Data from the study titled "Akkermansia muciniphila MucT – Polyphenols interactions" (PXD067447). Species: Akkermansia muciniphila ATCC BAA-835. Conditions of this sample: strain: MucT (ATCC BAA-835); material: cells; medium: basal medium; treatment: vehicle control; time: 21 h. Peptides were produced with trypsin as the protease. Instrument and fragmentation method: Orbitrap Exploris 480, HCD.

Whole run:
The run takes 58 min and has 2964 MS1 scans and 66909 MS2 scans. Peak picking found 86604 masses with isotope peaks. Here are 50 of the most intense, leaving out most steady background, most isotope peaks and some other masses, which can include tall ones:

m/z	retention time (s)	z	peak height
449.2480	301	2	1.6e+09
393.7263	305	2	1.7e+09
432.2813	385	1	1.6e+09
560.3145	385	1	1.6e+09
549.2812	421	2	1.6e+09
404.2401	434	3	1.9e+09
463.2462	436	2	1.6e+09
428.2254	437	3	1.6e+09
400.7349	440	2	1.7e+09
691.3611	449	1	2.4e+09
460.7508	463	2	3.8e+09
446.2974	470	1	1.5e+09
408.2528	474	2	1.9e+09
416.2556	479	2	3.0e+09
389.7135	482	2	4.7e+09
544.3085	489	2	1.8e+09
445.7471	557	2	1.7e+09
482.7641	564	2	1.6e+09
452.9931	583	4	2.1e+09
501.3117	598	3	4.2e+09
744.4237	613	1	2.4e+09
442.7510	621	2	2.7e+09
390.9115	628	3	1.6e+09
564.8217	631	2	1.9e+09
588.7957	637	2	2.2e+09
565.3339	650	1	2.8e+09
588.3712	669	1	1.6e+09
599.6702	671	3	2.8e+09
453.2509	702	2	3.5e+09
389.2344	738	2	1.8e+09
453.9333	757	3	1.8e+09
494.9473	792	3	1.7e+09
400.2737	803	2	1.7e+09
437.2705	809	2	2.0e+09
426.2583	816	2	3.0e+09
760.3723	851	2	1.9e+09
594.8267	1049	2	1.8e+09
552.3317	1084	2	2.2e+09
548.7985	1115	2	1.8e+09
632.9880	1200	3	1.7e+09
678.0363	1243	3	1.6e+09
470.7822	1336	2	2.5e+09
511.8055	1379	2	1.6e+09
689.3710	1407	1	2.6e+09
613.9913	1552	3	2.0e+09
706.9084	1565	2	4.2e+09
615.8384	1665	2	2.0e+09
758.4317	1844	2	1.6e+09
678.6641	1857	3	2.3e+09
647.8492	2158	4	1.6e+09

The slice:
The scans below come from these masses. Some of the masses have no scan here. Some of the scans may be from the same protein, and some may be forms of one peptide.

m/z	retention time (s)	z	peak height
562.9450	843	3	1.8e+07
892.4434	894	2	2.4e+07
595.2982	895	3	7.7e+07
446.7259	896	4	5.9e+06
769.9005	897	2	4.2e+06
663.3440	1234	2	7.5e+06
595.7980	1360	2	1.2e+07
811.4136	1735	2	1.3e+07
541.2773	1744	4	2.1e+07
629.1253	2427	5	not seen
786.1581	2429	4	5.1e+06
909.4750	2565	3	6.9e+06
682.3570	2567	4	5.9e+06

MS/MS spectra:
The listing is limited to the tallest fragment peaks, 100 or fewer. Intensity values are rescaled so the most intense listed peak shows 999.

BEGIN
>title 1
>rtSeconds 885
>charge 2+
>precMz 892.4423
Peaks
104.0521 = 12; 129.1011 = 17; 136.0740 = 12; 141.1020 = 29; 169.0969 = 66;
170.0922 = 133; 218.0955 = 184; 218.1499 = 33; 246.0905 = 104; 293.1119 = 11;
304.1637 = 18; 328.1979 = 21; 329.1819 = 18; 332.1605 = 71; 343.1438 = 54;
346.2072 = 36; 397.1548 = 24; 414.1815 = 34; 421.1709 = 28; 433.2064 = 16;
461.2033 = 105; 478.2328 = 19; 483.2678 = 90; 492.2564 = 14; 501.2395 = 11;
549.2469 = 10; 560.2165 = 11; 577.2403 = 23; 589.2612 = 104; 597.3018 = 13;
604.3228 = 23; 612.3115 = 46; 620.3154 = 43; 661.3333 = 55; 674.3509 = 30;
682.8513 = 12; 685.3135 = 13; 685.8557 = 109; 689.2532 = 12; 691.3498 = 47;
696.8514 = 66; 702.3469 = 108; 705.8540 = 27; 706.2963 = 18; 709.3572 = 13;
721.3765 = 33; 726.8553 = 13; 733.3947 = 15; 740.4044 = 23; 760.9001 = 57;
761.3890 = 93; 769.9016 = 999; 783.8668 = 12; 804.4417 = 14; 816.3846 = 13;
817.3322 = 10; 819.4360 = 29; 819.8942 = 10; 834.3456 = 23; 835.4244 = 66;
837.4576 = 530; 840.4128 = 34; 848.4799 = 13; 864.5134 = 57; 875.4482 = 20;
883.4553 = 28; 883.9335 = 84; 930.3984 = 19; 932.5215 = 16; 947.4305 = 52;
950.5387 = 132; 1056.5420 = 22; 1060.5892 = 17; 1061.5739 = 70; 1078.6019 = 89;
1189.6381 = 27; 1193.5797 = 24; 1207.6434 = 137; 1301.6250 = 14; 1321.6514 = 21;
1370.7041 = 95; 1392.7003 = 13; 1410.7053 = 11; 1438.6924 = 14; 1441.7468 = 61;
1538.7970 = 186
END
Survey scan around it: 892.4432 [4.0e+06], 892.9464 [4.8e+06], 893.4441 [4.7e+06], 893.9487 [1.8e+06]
Top hit: NMPAYEQLPKEHQAK (99%)
Protein: Lipoprotein (Amuc_0897, B2UQJ5)
Labelled peaks:
769.9016	y_13++
837.4576	y_7
1538.7970	y_13
218.0955	a_2
1207.6434	y_10
950.5387	y_8
685.8557	y_11++
702.3469	int. PAYEQL
461.2033	int. PAYE
589.2612	int. PAYEQ
246.0905	b_2
1370.7041	y_11
761.3890	y_13-NH3++
483.2678	y_4
1078.6019	y_9
883.9335	parent-NH3++
332.1605	int. PAY
1061.5739	y_9-NH3
169.0969	int. PA
835.4244	y_14++
1441.7468	y_12
760.9001	y_13-H2O++
343.1438	b_3
947.4305	b_8
691.3498	int. PKEHQA
612.3115	y_5
620.3154	int. PKEHQ
346.2072	y_3
414.1815	b_4
218.1499	y_2
721.3765	y_12++
141.1020	int. PA-CO
421.1709	int. YEQ
1189.6381	y_10-H2O
397.1548	b_4-NH3
604.3228	y_10++
834.3456	b_7
577.2403	b_5
740.4044	y_6
328.1979	y_3-H2O
930.3984	b_8-NH3
329.1819	y_3-NH3
129.1011	y_1-H2O
1060.5892	y_9-H2O
932.5215	y_8-H2O
1301.6250	b_11
1438.6924	b_12
492.2564	int. PKEH
689.2532	b_6-NH3
783.8668	b_13++
104.0521	immonium M
136.0740	immonium Y
560.2165	b_5-NH3
293.1119	int. YE
549.2469	a_5

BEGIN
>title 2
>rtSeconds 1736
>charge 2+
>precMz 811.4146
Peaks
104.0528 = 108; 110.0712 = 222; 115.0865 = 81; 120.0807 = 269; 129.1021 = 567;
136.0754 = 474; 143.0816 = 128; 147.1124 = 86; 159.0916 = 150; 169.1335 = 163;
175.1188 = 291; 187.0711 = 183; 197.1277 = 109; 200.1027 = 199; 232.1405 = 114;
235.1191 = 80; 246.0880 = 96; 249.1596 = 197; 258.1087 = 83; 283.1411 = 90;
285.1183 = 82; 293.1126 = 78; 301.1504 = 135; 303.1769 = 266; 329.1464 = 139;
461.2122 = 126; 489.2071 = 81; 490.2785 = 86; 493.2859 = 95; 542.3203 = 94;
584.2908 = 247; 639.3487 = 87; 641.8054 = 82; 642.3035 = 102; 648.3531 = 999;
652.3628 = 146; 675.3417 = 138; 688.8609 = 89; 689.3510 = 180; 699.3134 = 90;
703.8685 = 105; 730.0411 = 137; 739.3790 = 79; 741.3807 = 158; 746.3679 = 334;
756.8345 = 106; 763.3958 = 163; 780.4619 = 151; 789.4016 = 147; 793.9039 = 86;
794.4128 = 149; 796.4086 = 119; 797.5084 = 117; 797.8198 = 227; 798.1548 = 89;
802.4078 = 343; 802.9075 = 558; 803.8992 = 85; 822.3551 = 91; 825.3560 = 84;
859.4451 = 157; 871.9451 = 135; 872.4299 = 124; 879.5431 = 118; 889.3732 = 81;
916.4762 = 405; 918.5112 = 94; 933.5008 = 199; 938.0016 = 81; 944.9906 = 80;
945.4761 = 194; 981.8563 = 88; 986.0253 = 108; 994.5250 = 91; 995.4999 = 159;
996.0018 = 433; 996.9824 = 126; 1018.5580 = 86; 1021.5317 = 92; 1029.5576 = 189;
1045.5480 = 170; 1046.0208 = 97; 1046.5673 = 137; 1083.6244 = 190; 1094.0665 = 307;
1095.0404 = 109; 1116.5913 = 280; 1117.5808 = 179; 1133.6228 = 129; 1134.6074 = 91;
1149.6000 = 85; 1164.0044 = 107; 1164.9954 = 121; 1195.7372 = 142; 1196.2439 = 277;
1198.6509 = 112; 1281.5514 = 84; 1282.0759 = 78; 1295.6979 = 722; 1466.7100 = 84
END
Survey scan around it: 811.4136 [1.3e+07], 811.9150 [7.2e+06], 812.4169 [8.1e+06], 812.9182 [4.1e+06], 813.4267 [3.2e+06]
Top hit: SGTGWSLGLGGGGFRGR (99%)
Protein: Lipoprotein (Amuc_0897, B2UQJ5)
Labelled peaks:
802.9075	parent-NH3++
916.4762	y_10-NH3
802.4078	parent-H2O++
746.3679	y_8-NH3
175.1188	y_1
1116.5913	y_12-NH3
120.0807	immonium F
933.5008	y_10
1029.5576	y_11-NH3
689.3510	y_7-NH3
763.3958	y_8
859.4451	b_9
159.0916	immonium W
1046.5673	y_11
1133.6228	y_12
461.2122	a_5
232.1405	y_2
688.8609	y_14++
285.1183	b_4-H2O
489.2071	b_5
739.3790	y_15++

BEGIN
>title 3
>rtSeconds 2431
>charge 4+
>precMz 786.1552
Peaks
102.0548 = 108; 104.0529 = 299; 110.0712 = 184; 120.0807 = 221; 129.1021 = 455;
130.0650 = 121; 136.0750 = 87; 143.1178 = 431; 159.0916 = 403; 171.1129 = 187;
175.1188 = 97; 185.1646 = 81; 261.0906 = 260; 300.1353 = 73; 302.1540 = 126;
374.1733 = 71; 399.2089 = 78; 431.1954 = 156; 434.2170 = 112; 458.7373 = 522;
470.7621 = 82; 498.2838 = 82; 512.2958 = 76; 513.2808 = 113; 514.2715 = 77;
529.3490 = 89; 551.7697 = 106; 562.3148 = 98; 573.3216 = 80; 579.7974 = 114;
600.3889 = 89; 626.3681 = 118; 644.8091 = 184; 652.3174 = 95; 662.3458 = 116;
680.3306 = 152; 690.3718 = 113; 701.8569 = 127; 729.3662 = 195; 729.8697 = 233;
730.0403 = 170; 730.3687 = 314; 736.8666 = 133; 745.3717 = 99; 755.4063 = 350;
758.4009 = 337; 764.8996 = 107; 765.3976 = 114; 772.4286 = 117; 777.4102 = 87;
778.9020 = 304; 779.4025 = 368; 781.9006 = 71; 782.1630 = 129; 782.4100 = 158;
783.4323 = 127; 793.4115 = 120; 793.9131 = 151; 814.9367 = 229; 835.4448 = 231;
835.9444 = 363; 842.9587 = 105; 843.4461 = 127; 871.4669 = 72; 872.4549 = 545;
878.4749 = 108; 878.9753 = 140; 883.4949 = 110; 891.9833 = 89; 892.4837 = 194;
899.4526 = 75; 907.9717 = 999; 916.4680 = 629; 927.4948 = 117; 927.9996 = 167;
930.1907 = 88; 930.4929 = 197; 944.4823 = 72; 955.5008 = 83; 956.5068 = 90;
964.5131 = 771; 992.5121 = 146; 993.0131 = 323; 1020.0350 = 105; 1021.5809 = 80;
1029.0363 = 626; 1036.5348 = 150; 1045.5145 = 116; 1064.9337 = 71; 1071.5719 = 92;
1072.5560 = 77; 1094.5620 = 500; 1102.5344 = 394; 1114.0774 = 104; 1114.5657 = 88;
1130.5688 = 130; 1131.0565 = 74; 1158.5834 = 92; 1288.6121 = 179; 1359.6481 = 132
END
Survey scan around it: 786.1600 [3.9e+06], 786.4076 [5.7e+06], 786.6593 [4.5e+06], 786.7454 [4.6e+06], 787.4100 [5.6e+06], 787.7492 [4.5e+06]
Top hit: VARGELEKGMSPMAVLLAWGEPEQKMAGR (99%)
Protein: Lipoprotein (Amuc_0897, B2UQJ5)
Labelled peaks:
916.4680	y_8
458.7373	y_8++
143.1178	a_2
159.0916	immonium W
1102.5344	y_10
779.4025	b_15++ iso1
835.9444	b_16++ iso1
755.4063	b_7
993.0131	y_18++ iso1
730.3687	b_14++ iso2
778.9020	b_15++
104.0529	immonium M
729.8697	b_14++ iso1
835.4448	b_16++
729.3662	b_14++
171.1129	b_2
644.8091	y_11++
1288.6121	y_11
927.9996	b_18++ iso1
680.3306	y_12++
793.9131	y_14++ iso1
992.5121	y_18++
878.9753	y_16++ iso1
736.8666	y_13++
1359.6481	y_12
302.1540	int. MAV
793.4115	y_14++
626.3681	b_6
927.4948	b_18++
1045.5145	y_9
579.7974	b_11++
690.3718	y_6
513.2808	b_5
434.2170	y_4
883.4949	b_8
102.0548	immonium E
878.4749	y_16++
551.7697	y_10++
842.9587	y_15++
562.3148	y_5
175.1188	y_1
1071.5719	b_10
1158.5834	b_11
891.9833	b_17++
470.7621	b_9++
399.2089	int. PMAV
899.4526	y_8-NH3
300.1353	int. PMA
781.9006	parent-NH3++++

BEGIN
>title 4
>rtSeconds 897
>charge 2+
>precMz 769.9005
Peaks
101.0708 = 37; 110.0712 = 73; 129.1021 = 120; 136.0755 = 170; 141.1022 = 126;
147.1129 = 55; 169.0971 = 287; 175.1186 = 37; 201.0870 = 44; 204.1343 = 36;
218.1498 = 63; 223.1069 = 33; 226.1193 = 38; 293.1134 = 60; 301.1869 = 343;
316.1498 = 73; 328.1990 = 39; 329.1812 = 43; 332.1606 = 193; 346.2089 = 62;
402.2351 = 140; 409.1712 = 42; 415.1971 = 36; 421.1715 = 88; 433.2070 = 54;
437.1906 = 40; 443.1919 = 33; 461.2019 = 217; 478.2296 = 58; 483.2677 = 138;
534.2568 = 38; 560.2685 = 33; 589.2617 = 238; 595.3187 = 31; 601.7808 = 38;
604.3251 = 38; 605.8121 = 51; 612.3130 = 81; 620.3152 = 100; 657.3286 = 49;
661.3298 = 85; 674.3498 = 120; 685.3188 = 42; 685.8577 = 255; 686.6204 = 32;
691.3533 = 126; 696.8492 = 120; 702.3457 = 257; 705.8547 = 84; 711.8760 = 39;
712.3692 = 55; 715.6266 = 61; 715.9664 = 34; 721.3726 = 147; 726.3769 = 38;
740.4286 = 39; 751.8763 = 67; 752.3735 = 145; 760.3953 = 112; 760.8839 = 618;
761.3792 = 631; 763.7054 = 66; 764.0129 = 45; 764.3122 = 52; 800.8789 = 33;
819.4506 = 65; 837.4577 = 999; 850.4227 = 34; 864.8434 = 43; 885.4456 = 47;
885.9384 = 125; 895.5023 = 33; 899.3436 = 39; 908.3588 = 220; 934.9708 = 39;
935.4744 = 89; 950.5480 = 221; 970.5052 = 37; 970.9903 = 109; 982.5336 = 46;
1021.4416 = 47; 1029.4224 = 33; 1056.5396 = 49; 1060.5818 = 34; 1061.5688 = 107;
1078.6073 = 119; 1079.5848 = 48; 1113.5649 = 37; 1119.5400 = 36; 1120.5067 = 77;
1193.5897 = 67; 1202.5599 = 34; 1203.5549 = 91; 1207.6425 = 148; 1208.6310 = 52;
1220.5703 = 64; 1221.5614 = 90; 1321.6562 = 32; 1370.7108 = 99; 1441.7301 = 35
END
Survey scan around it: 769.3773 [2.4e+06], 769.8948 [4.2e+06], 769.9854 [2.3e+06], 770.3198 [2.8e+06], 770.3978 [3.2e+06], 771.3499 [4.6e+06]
Against scan 1, this peptide measures about 245.08 Da lighter. Shared peaks include scan 1's y_7, y_8, y_9, y_10, y_10++, y_11, y_11++ and y_12++. Shifted by that mass: scan 1's b_4 to 169.0971 (b_2 here), b_5 to 332.1606 (b_3 here), b_7 to 589.2617 (b_5 here), b_8 to 702.3457 (b_6 here), b_11 to 1056.5396 (b_9 here).
Top hit: PAYEQLPKEHQAK (99%)
Protein: Lipoprotein (Amuc_0897, B2UQJ5)
Labelled peaks:
837.4577	y_7
169.0971	b_2
702.3457	b_6
685.8577	y_11++
589.2617	b_5
950.5480	y_8
461.2019	b_4
332.1606	b_3
136.0755	immonium Y
1207.6425	y_10
721.3726	y_12++
483.2677	y_4
691.3533	int. PKEHQA
141.1022	a_2
129.1021	y_1-H2O
674.3498	a_6
696.8492	b_12++
1078.6073	y_9
1061.5688	y_9-NH3
620.3152	int. PKEHQ
1370.7108	y_11
421.1715	int. YEQ
661.3298	b_11++
612.3130	y_5
110.0712	immonium H
1193.5897	b_10
819.4506	y_7-H2O
218.1498	y_2
346.2089	y_3
293.1134	int. YE
712.3692	y_12-H2O++
147.1129	y_1
433.2070	a_4
1056.5396	b_9
329.1812	y_3-NH3
685.3188	b_6-NH3
328.1990	y_3-H2O
604.3251	y_10++
534.2568	int. YEQL
101.0708	immonium Q
1060.5818	y_9-H2O
443.1919	b_4-H2O
1321.6562	b_11
595.3187	y_10-H2O++

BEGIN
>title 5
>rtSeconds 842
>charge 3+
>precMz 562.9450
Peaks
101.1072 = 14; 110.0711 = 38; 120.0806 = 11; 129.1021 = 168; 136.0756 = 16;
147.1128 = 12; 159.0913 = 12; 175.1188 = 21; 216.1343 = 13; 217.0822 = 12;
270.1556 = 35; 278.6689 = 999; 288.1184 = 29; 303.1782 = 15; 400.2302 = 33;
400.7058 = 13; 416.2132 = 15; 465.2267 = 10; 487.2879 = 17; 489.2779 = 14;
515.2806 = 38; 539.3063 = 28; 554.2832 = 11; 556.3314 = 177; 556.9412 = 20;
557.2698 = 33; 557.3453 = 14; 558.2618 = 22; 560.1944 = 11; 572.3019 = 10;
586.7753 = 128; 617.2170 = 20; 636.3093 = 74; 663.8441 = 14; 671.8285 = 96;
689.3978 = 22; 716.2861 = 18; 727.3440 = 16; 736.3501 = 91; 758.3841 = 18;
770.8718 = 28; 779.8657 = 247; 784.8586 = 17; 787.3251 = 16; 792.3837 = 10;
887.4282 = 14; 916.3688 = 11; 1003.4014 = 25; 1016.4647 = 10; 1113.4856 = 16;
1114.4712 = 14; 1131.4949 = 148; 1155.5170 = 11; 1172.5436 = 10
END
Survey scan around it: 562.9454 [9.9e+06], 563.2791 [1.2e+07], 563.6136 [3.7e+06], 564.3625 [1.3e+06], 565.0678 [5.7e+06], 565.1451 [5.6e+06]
Top hit: KSEAVGWEEDPRAGR (99%)
Protein: UPF0235 protein Amuc_1458 (Amuc_1458, B2UL07)
Labelled peaks:
278.6689	y_5++
779.8657	y_14++
556.3314	y_5
1131.4949	b_10
586.7753	y_10++
671.8285	y_12++
736.3501	y_13++
636.3093	y_11++
515.2806	b_5
270.1556	y_5-NH3++
557.2698	parent-NH3+++
288.1184	int. SEA
539.3063	y_5-NH3
558.2618	y_9++
175.1188	y_1
556.9412	parent-H2O+++
758.3841	b_7
487.2879	a_5
727.3440	y_13-H2O++
1113.4856	b_10-H2O
416.2132	b_4
303.1782	y_3
101.1072	a_1
1114.4712	b_10-NH3
887.4282	b_8
400.7058	y_7++
216.1343	b_2
159.0913	immonium W
217.0822	int. SE
560.1944	int. WEED
1155.5170	y_10-NH3
465.2267	y_8++
1016.4647	b_9
1172.5436	y_10
572.3019	b_6

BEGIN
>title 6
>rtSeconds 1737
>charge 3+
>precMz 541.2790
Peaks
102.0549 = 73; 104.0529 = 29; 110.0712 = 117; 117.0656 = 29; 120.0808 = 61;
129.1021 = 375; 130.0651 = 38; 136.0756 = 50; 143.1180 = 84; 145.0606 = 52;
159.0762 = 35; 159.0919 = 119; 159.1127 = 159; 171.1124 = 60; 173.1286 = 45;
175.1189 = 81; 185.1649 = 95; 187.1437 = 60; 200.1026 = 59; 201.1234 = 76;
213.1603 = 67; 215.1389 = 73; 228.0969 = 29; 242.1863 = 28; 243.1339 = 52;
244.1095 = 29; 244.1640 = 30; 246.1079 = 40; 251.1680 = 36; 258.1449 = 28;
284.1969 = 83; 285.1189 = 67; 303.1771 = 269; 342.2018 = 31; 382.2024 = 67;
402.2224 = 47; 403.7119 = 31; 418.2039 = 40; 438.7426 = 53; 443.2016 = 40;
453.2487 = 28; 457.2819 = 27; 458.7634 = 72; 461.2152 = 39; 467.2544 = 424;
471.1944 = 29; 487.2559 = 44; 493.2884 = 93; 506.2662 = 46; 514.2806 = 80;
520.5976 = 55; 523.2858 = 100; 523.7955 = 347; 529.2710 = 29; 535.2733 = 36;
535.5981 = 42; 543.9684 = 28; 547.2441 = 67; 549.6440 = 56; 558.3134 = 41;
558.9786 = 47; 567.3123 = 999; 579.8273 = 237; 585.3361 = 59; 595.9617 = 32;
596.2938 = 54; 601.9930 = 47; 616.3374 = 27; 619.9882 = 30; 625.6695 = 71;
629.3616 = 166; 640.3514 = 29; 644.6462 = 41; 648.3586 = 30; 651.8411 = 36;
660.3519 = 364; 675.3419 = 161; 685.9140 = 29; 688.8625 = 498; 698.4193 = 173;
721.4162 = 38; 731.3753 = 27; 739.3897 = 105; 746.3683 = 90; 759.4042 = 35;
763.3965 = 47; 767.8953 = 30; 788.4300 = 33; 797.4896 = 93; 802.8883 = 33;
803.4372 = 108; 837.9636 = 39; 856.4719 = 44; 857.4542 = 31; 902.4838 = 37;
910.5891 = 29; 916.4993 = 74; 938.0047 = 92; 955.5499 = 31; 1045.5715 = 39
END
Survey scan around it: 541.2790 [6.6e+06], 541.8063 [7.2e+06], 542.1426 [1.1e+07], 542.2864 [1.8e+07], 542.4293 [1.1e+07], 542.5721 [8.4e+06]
Same neutral mass as scan 2, in a different charge state and at about the same time. Recurring here: scan 2's y_1, y_8, y_14++ and y_15++.
Top hit: SGTGWSLGLGGGGFRGR (99%)
Protein: Lipoprotein (Amuc_0897, B2UQJ5)
Labelled peaks:
567.3123	y_12++
688.8625	y_14++
467.2544	y_10++
660.3519	y_13++
523.7955	y_11++
159.0919	immonium W
739.3897	y_15++
746.3683	y_8-NH3
143.1180	int. LG-CO
284.1969	int. LGL
175.1189	y_1
201.1234	int. SL
285.1189	b_4-H2O
382.2024	y_8++
120.0808	immonium F
171.1124	int. LG
438.7426	y_9++
145.0606	b_2
763.3965	y_8
173.1286	int. SL-CO
535.5981	parent-NH3+++
246.1079	b_3
535.2733	parent-H2O+++
651.8411	y_13-NH3++
159.0762	int. GT
767.8953	y_16++
471.1944	b_5-H2O
228.0969	b_3-H2O
244.1095	int. GW
117.0656	a_2
258.1449	int. SLG

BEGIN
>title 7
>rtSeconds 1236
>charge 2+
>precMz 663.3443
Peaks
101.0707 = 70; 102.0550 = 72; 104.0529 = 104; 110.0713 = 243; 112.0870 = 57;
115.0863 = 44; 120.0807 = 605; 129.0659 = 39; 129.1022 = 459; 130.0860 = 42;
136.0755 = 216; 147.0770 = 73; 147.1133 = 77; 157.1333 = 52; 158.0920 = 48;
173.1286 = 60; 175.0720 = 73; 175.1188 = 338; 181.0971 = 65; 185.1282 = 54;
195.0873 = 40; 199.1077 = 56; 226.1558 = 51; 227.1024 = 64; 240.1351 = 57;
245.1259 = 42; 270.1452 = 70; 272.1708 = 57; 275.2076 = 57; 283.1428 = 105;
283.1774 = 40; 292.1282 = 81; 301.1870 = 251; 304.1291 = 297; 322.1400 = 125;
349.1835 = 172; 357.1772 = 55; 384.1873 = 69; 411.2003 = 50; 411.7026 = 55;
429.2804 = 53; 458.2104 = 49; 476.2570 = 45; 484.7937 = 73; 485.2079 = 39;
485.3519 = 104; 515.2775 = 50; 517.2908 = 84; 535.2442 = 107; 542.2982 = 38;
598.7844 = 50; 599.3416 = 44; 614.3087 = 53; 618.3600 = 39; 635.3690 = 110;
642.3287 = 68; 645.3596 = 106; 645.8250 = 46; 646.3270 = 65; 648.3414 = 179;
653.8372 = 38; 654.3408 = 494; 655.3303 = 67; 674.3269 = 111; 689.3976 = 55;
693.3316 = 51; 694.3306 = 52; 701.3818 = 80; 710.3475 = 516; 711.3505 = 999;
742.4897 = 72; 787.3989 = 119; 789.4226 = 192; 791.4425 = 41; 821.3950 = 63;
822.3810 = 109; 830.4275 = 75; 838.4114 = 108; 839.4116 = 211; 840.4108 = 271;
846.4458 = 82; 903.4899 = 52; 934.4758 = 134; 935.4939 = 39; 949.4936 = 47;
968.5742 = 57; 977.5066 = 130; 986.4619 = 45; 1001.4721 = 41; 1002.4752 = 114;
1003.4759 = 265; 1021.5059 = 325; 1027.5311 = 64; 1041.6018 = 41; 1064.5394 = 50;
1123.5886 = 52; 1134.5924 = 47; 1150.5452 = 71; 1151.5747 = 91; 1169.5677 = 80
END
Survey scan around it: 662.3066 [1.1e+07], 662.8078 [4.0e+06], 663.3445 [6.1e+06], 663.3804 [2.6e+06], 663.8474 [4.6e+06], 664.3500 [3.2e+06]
Top hit: SSISFLRGESSR (99%)
Protein: UPF0235 protein Amuc_1458 (Amuc_1458, B2UL07)
Labelled peaks:
120.0807	immonium F
654.3408	parent-H2O++
175.1188	y_1
1021.5059	y_9-NH3
349.1835	y_3
934.4758	y_8-NH3
977.5066	b_9
787.3989	y_7-NH3
674.3269	y_6-NH3
535.2442	y_5
1151.5747	b_11
175.0720	b_2
147.0770	a_2
102.0550	immonium E
270.1452	b_3-H2O
112.0870	immonium R-NH3
357.1772	b_4-H2O
1064.5394	b_10
158.0920	y_1-NH3
1134.5924	y_10-NH3
476.2570	y_8++
245.1259	y_2-NH3
791.4425	b_7
Looks chimeric with: SSFYQPSTSYR, charge 2, m/z 661.80; its peaks: b_3 322.1400, b_4 485.2079, y_6 710.3475, y_7 838.4114, y_8 1001.4721

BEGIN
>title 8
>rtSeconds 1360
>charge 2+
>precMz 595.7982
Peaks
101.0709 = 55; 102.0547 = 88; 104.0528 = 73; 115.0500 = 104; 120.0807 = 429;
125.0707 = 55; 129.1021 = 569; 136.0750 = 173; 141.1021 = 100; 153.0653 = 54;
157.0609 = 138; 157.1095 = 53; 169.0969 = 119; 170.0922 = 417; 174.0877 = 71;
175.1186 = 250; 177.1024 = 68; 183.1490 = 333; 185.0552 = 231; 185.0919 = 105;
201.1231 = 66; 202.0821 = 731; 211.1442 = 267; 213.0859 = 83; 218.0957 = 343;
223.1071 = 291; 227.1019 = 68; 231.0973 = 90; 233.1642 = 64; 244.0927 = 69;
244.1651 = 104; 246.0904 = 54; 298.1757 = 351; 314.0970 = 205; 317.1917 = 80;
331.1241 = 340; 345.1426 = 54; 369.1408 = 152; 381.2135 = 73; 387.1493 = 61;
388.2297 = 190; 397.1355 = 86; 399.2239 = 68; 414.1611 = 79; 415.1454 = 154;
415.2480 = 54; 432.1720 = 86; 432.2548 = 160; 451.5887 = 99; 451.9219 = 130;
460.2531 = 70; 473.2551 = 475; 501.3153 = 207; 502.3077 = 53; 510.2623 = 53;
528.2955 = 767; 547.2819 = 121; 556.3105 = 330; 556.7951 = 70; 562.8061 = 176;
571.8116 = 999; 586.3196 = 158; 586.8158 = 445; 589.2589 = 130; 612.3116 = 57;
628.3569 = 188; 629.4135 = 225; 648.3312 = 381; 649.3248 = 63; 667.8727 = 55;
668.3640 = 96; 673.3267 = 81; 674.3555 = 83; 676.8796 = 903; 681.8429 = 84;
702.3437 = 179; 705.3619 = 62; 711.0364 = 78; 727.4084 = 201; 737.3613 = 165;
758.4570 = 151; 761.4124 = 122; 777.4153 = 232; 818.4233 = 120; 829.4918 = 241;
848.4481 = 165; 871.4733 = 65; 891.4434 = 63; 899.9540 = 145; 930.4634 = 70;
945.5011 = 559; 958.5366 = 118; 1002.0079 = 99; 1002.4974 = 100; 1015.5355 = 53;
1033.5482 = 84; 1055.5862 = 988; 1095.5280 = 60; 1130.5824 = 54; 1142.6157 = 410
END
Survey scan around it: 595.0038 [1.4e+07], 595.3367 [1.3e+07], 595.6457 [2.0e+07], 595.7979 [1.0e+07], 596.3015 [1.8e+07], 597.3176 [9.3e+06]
Compared with scan 1, this peptide measures about 593.29 Da lighter. Shared peaks include that scan's b_2. Shifted by that mass, divided by the ion's charge: that scan's y_7 to 244.1651 (y_2 here), y_11 to 777.4153 (y_6 here), y_12 to 848.4481 (y_7 here), y_13 to 945.5011 (y_8 here), y_13++ to 473.2551 (y_8++ here).
Top hit: NMPAYEQLPK (90%)
Protein: Lipoprotein (Amuc_0897, B2UQJ5)
Labelled peaks:
129.1021	y_1-H2O
945.5011	y_8
473.2551	y_8++
218.0957	a_2
777.4153	y_6
136.0750	immonium Y
848.4481	y_7
244.1651	y_2
102.0547	immonium E
104.0528	immonium M
101.0709	immonium Q
246.0904	b_2
Looks chimeric with: SNETPLSPEAEKLAAAR, charge 3, m/z 595.31; its peaks: y_1 175.1186, b_2 202.0821, y_3 317.1917, b_3 331.1241, y_4 388.2297, b_4 432.1720, y_5 501.3153, y_8 829.4918, y_9 958.5366, y_10 1055.5862, y_11 1142.6157

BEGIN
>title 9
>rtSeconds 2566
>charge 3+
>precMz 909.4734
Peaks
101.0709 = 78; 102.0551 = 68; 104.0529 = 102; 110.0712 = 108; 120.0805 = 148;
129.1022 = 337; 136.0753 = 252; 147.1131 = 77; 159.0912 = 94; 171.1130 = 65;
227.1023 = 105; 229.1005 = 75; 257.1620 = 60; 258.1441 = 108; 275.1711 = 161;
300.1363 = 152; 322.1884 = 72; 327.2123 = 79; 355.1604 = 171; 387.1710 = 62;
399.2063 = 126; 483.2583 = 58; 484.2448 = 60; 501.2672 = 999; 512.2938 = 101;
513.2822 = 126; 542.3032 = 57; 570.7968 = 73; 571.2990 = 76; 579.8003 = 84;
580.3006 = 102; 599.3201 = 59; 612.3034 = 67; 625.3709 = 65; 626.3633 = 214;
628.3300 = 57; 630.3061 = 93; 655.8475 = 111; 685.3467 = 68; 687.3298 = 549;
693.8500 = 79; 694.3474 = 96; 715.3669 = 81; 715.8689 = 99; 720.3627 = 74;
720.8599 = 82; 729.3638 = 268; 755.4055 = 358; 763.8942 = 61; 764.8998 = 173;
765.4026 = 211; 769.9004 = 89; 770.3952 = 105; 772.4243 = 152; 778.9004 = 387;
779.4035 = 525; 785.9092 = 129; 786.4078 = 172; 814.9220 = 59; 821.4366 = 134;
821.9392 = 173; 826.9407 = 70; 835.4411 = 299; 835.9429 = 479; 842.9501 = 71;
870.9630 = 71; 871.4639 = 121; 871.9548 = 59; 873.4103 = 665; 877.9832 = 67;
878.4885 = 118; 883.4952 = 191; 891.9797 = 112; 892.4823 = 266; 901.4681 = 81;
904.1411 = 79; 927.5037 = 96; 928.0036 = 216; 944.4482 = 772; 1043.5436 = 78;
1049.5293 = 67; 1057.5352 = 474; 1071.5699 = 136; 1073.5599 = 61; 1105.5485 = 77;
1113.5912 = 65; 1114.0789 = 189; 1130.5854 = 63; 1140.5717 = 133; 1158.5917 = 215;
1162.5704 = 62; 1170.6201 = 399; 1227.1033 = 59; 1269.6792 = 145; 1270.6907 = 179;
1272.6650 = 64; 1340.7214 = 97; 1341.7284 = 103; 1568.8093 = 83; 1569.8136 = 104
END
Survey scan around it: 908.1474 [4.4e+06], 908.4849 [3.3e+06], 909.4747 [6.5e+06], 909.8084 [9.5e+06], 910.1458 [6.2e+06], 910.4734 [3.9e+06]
Compared with scan 3, the neutral mass is about 415.19 Da lighter. The peaks in common include that scan's b_10, b_11, b_11++, b_14++, b_15++, b_16++, b_17++ and b_18++. Moved by the same mass: scan 3's y_6 to 275.1711 (y_2 here), y_8 to 501.2672 (y_4 here), y_9 to 630.3061 (y_5 here), y_10 to 687.3298 (y_6 here), y_11 to 873.4103 (y_7 here).
Top hit: VARGELEKGMSPMAVLLAWGEPEQK (99%)
Protein: Lipoprotein (Amuc_0897, B2UQJ5)
Labelled peaks:
501.2672	y_4
944.4482	y_8
873.4103	y_7
687.3298	y_6
779.4035	b_15++ iso1
835.9429	b_16++ iso1
1057.5352	y_9
1170.6201	y_10
778.9004	b_15++
755.4055	b_7
129.1022	y_1-H2O
835.4411	b_16++
729.3638	b_14++
1158.5917	b_11
626.3633	b_6
883.4952	b_8
1270.6907	y_11 iso1
355.1604	int. PEQ
275.1711	y_2
300.1363	int. PMA
1269.6792	y_11
1071.5699	b_10
1140.5717	b_11-H2O
399.2063	int. PMAV
513.2822	b_5
891.9797	b_17++
258.1441	y_2-NH3
227.1023	int. EP
770.3952	b_15-NH3++
1569.8136	y_14 iso1
1341.7284	y_12 iso1
580.3006	b_11++ iso1
104.0529	immonium M
512.2938	int. PMAVL
1340.7214	y_12
927.5037	b_18++
694.3474	b_13++ iso1
159.0912	immonium W
630.3061	y_5
769.9004	b_15-H2O++
579.8003	b_11++
1568.8093	y_14
720.8599	b_14-NH3++
327.2123	b_3
693.8500	b_13++
101.0709	immonium Q
147.1131	y_1
571.2990	b_11-H2O++ iso1
229.1005	int. PM
720.3627	b_14-H2O++
570.7968	b_11-H2O++
826.9407	b_16-NH3++
102.0551	immonium E
612.3034	y_5-H2O
1113.5912	b_21++
625.3709	int. PMAVLL
171.1130	b_2
387.1710	int. SPMA
484.2448	y_4-NH3
257.1620	y_2-H2O
483.2583	y_4-H2O
628.3300	b_12++

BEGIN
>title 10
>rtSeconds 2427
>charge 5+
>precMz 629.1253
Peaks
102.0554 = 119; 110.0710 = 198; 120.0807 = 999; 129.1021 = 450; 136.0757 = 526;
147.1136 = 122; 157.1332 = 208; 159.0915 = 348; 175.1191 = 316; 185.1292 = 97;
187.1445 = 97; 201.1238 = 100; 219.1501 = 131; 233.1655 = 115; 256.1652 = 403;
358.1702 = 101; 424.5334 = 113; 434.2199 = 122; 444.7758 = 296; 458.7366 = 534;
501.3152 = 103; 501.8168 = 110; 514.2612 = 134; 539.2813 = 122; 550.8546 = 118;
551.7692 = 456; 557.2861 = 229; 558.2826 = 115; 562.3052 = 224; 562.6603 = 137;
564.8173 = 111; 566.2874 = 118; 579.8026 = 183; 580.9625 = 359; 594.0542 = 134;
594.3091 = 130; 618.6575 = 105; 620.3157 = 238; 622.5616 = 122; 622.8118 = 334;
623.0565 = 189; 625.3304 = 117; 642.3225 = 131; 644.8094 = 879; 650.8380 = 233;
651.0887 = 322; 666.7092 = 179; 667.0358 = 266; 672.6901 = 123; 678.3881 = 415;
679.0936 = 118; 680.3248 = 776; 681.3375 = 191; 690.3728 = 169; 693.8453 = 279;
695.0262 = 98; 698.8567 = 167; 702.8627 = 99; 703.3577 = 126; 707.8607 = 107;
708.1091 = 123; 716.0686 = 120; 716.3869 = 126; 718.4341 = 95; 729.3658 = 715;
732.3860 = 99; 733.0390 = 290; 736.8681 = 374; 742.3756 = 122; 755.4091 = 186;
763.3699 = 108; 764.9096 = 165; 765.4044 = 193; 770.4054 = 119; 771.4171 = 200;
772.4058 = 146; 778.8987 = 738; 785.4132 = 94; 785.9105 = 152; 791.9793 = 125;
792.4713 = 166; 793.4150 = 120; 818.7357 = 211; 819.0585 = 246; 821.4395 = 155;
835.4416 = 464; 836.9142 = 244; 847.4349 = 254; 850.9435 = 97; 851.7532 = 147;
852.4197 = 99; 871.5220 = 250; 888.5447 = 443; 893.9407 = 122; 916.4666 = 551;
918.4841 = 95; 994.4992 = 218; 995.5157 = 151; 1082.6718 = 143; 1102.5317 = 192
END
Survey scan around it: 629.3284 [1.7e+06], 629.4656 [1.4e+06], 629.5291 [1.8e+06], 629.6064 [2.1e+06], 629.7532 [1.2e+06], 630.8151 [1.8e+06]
The same neutral mass as scan 3, at another charge and at about the same time. The peaks in common include scan 3's y_8, y_8++, y_10, y_10++, y_11++, y_12++, y_13++ and y_14++.
Top hit: VARGELEKGMSPMAVLLAWGEPEQKMAGR (98%)
Protein: Lipoprotein (Amuc_0897, B2UQJ5)
Labelled peaks:
644.8094	y_11++
680.3248	y_12++
778.8987	b_15++
729.3658	b_14++
916.4666	y_8
458.7366	y_8++
835.4416	b_16++
551.7692	y_10++
736.8681	y_13++
159.0915	immonium W
175.1191	y_1
693.8453	b_13++
1102.5317	y_10
755.4091	b_7
579.8026	b_11++
690.3728	y_6
434.2199	y_4
793.4150	y_14++
102.0554	immonium E

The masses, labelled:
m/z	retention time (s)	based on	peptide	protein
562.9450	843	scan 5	KSEAVGWEEDPRAGR	UPF0235 protein Amuc_1458 (B2UL07)
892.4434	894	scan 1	NMPAYEQLPKEHQAK	Lipoprotein (B2UQJ5)
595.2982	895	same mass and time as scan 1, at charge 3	NMPAYEQLPKEHQAK	Lipoprotein (B2UQJ5)
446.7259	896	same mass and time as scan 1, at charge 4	NMPAYEQLPKEHQAK	Lipoprotein (B2UQJ5)
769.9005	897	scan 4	PAYEQLPKEHQAK	Lipoprotein (B2UQJ5)
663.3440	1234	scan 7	SSISFLRGESSR	UPF0235 protein Amuc_1458 (B2UL07)
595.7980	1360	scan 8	NMPAYEQLPK	Lipoprotein (B2UQJ5)
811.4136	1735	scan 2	SGTGWSLGLGGGGFRGR	Lipoprotein (B2UQJ5)
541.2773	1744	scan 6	SGTGWSLGLGGGGFRGR	Lipoprotein (B2UQJ5)
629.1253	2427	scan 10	VARGELEKGMSPMAVLLAWGEPEQKMAGR	Lipoprotein (B2UQJ5)
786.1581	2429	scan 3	VARGELEKGMSPMAVLLAWGEPEQKMAGR	Lipoprotein (B2UQJ5)
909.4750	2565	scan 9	VARGELEKGMSPMAVLLAWGEPEQK	Lipoprotein (B2UQJ5)
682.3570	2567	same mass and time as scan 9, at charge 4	VARGELEKGMSPMAVLLAWGEPEQK	Lipoprotein (B2UQJ5)

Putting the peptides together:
- Scans 1, 2, 3, 4, 6, 8, 9 and 10: 6 peptides of Lipoprotein (Amuc_0897, B2UQJ5). These scans cover residues 32-75 and 89-105 of its 145 residues.
- Scans 5 and 7: 2 peptides of UPF0235 protein Amuc_1458 (Amuc_1458, B2UL07). These scans cover residues 13-27 and 59-70 of its 96 residues.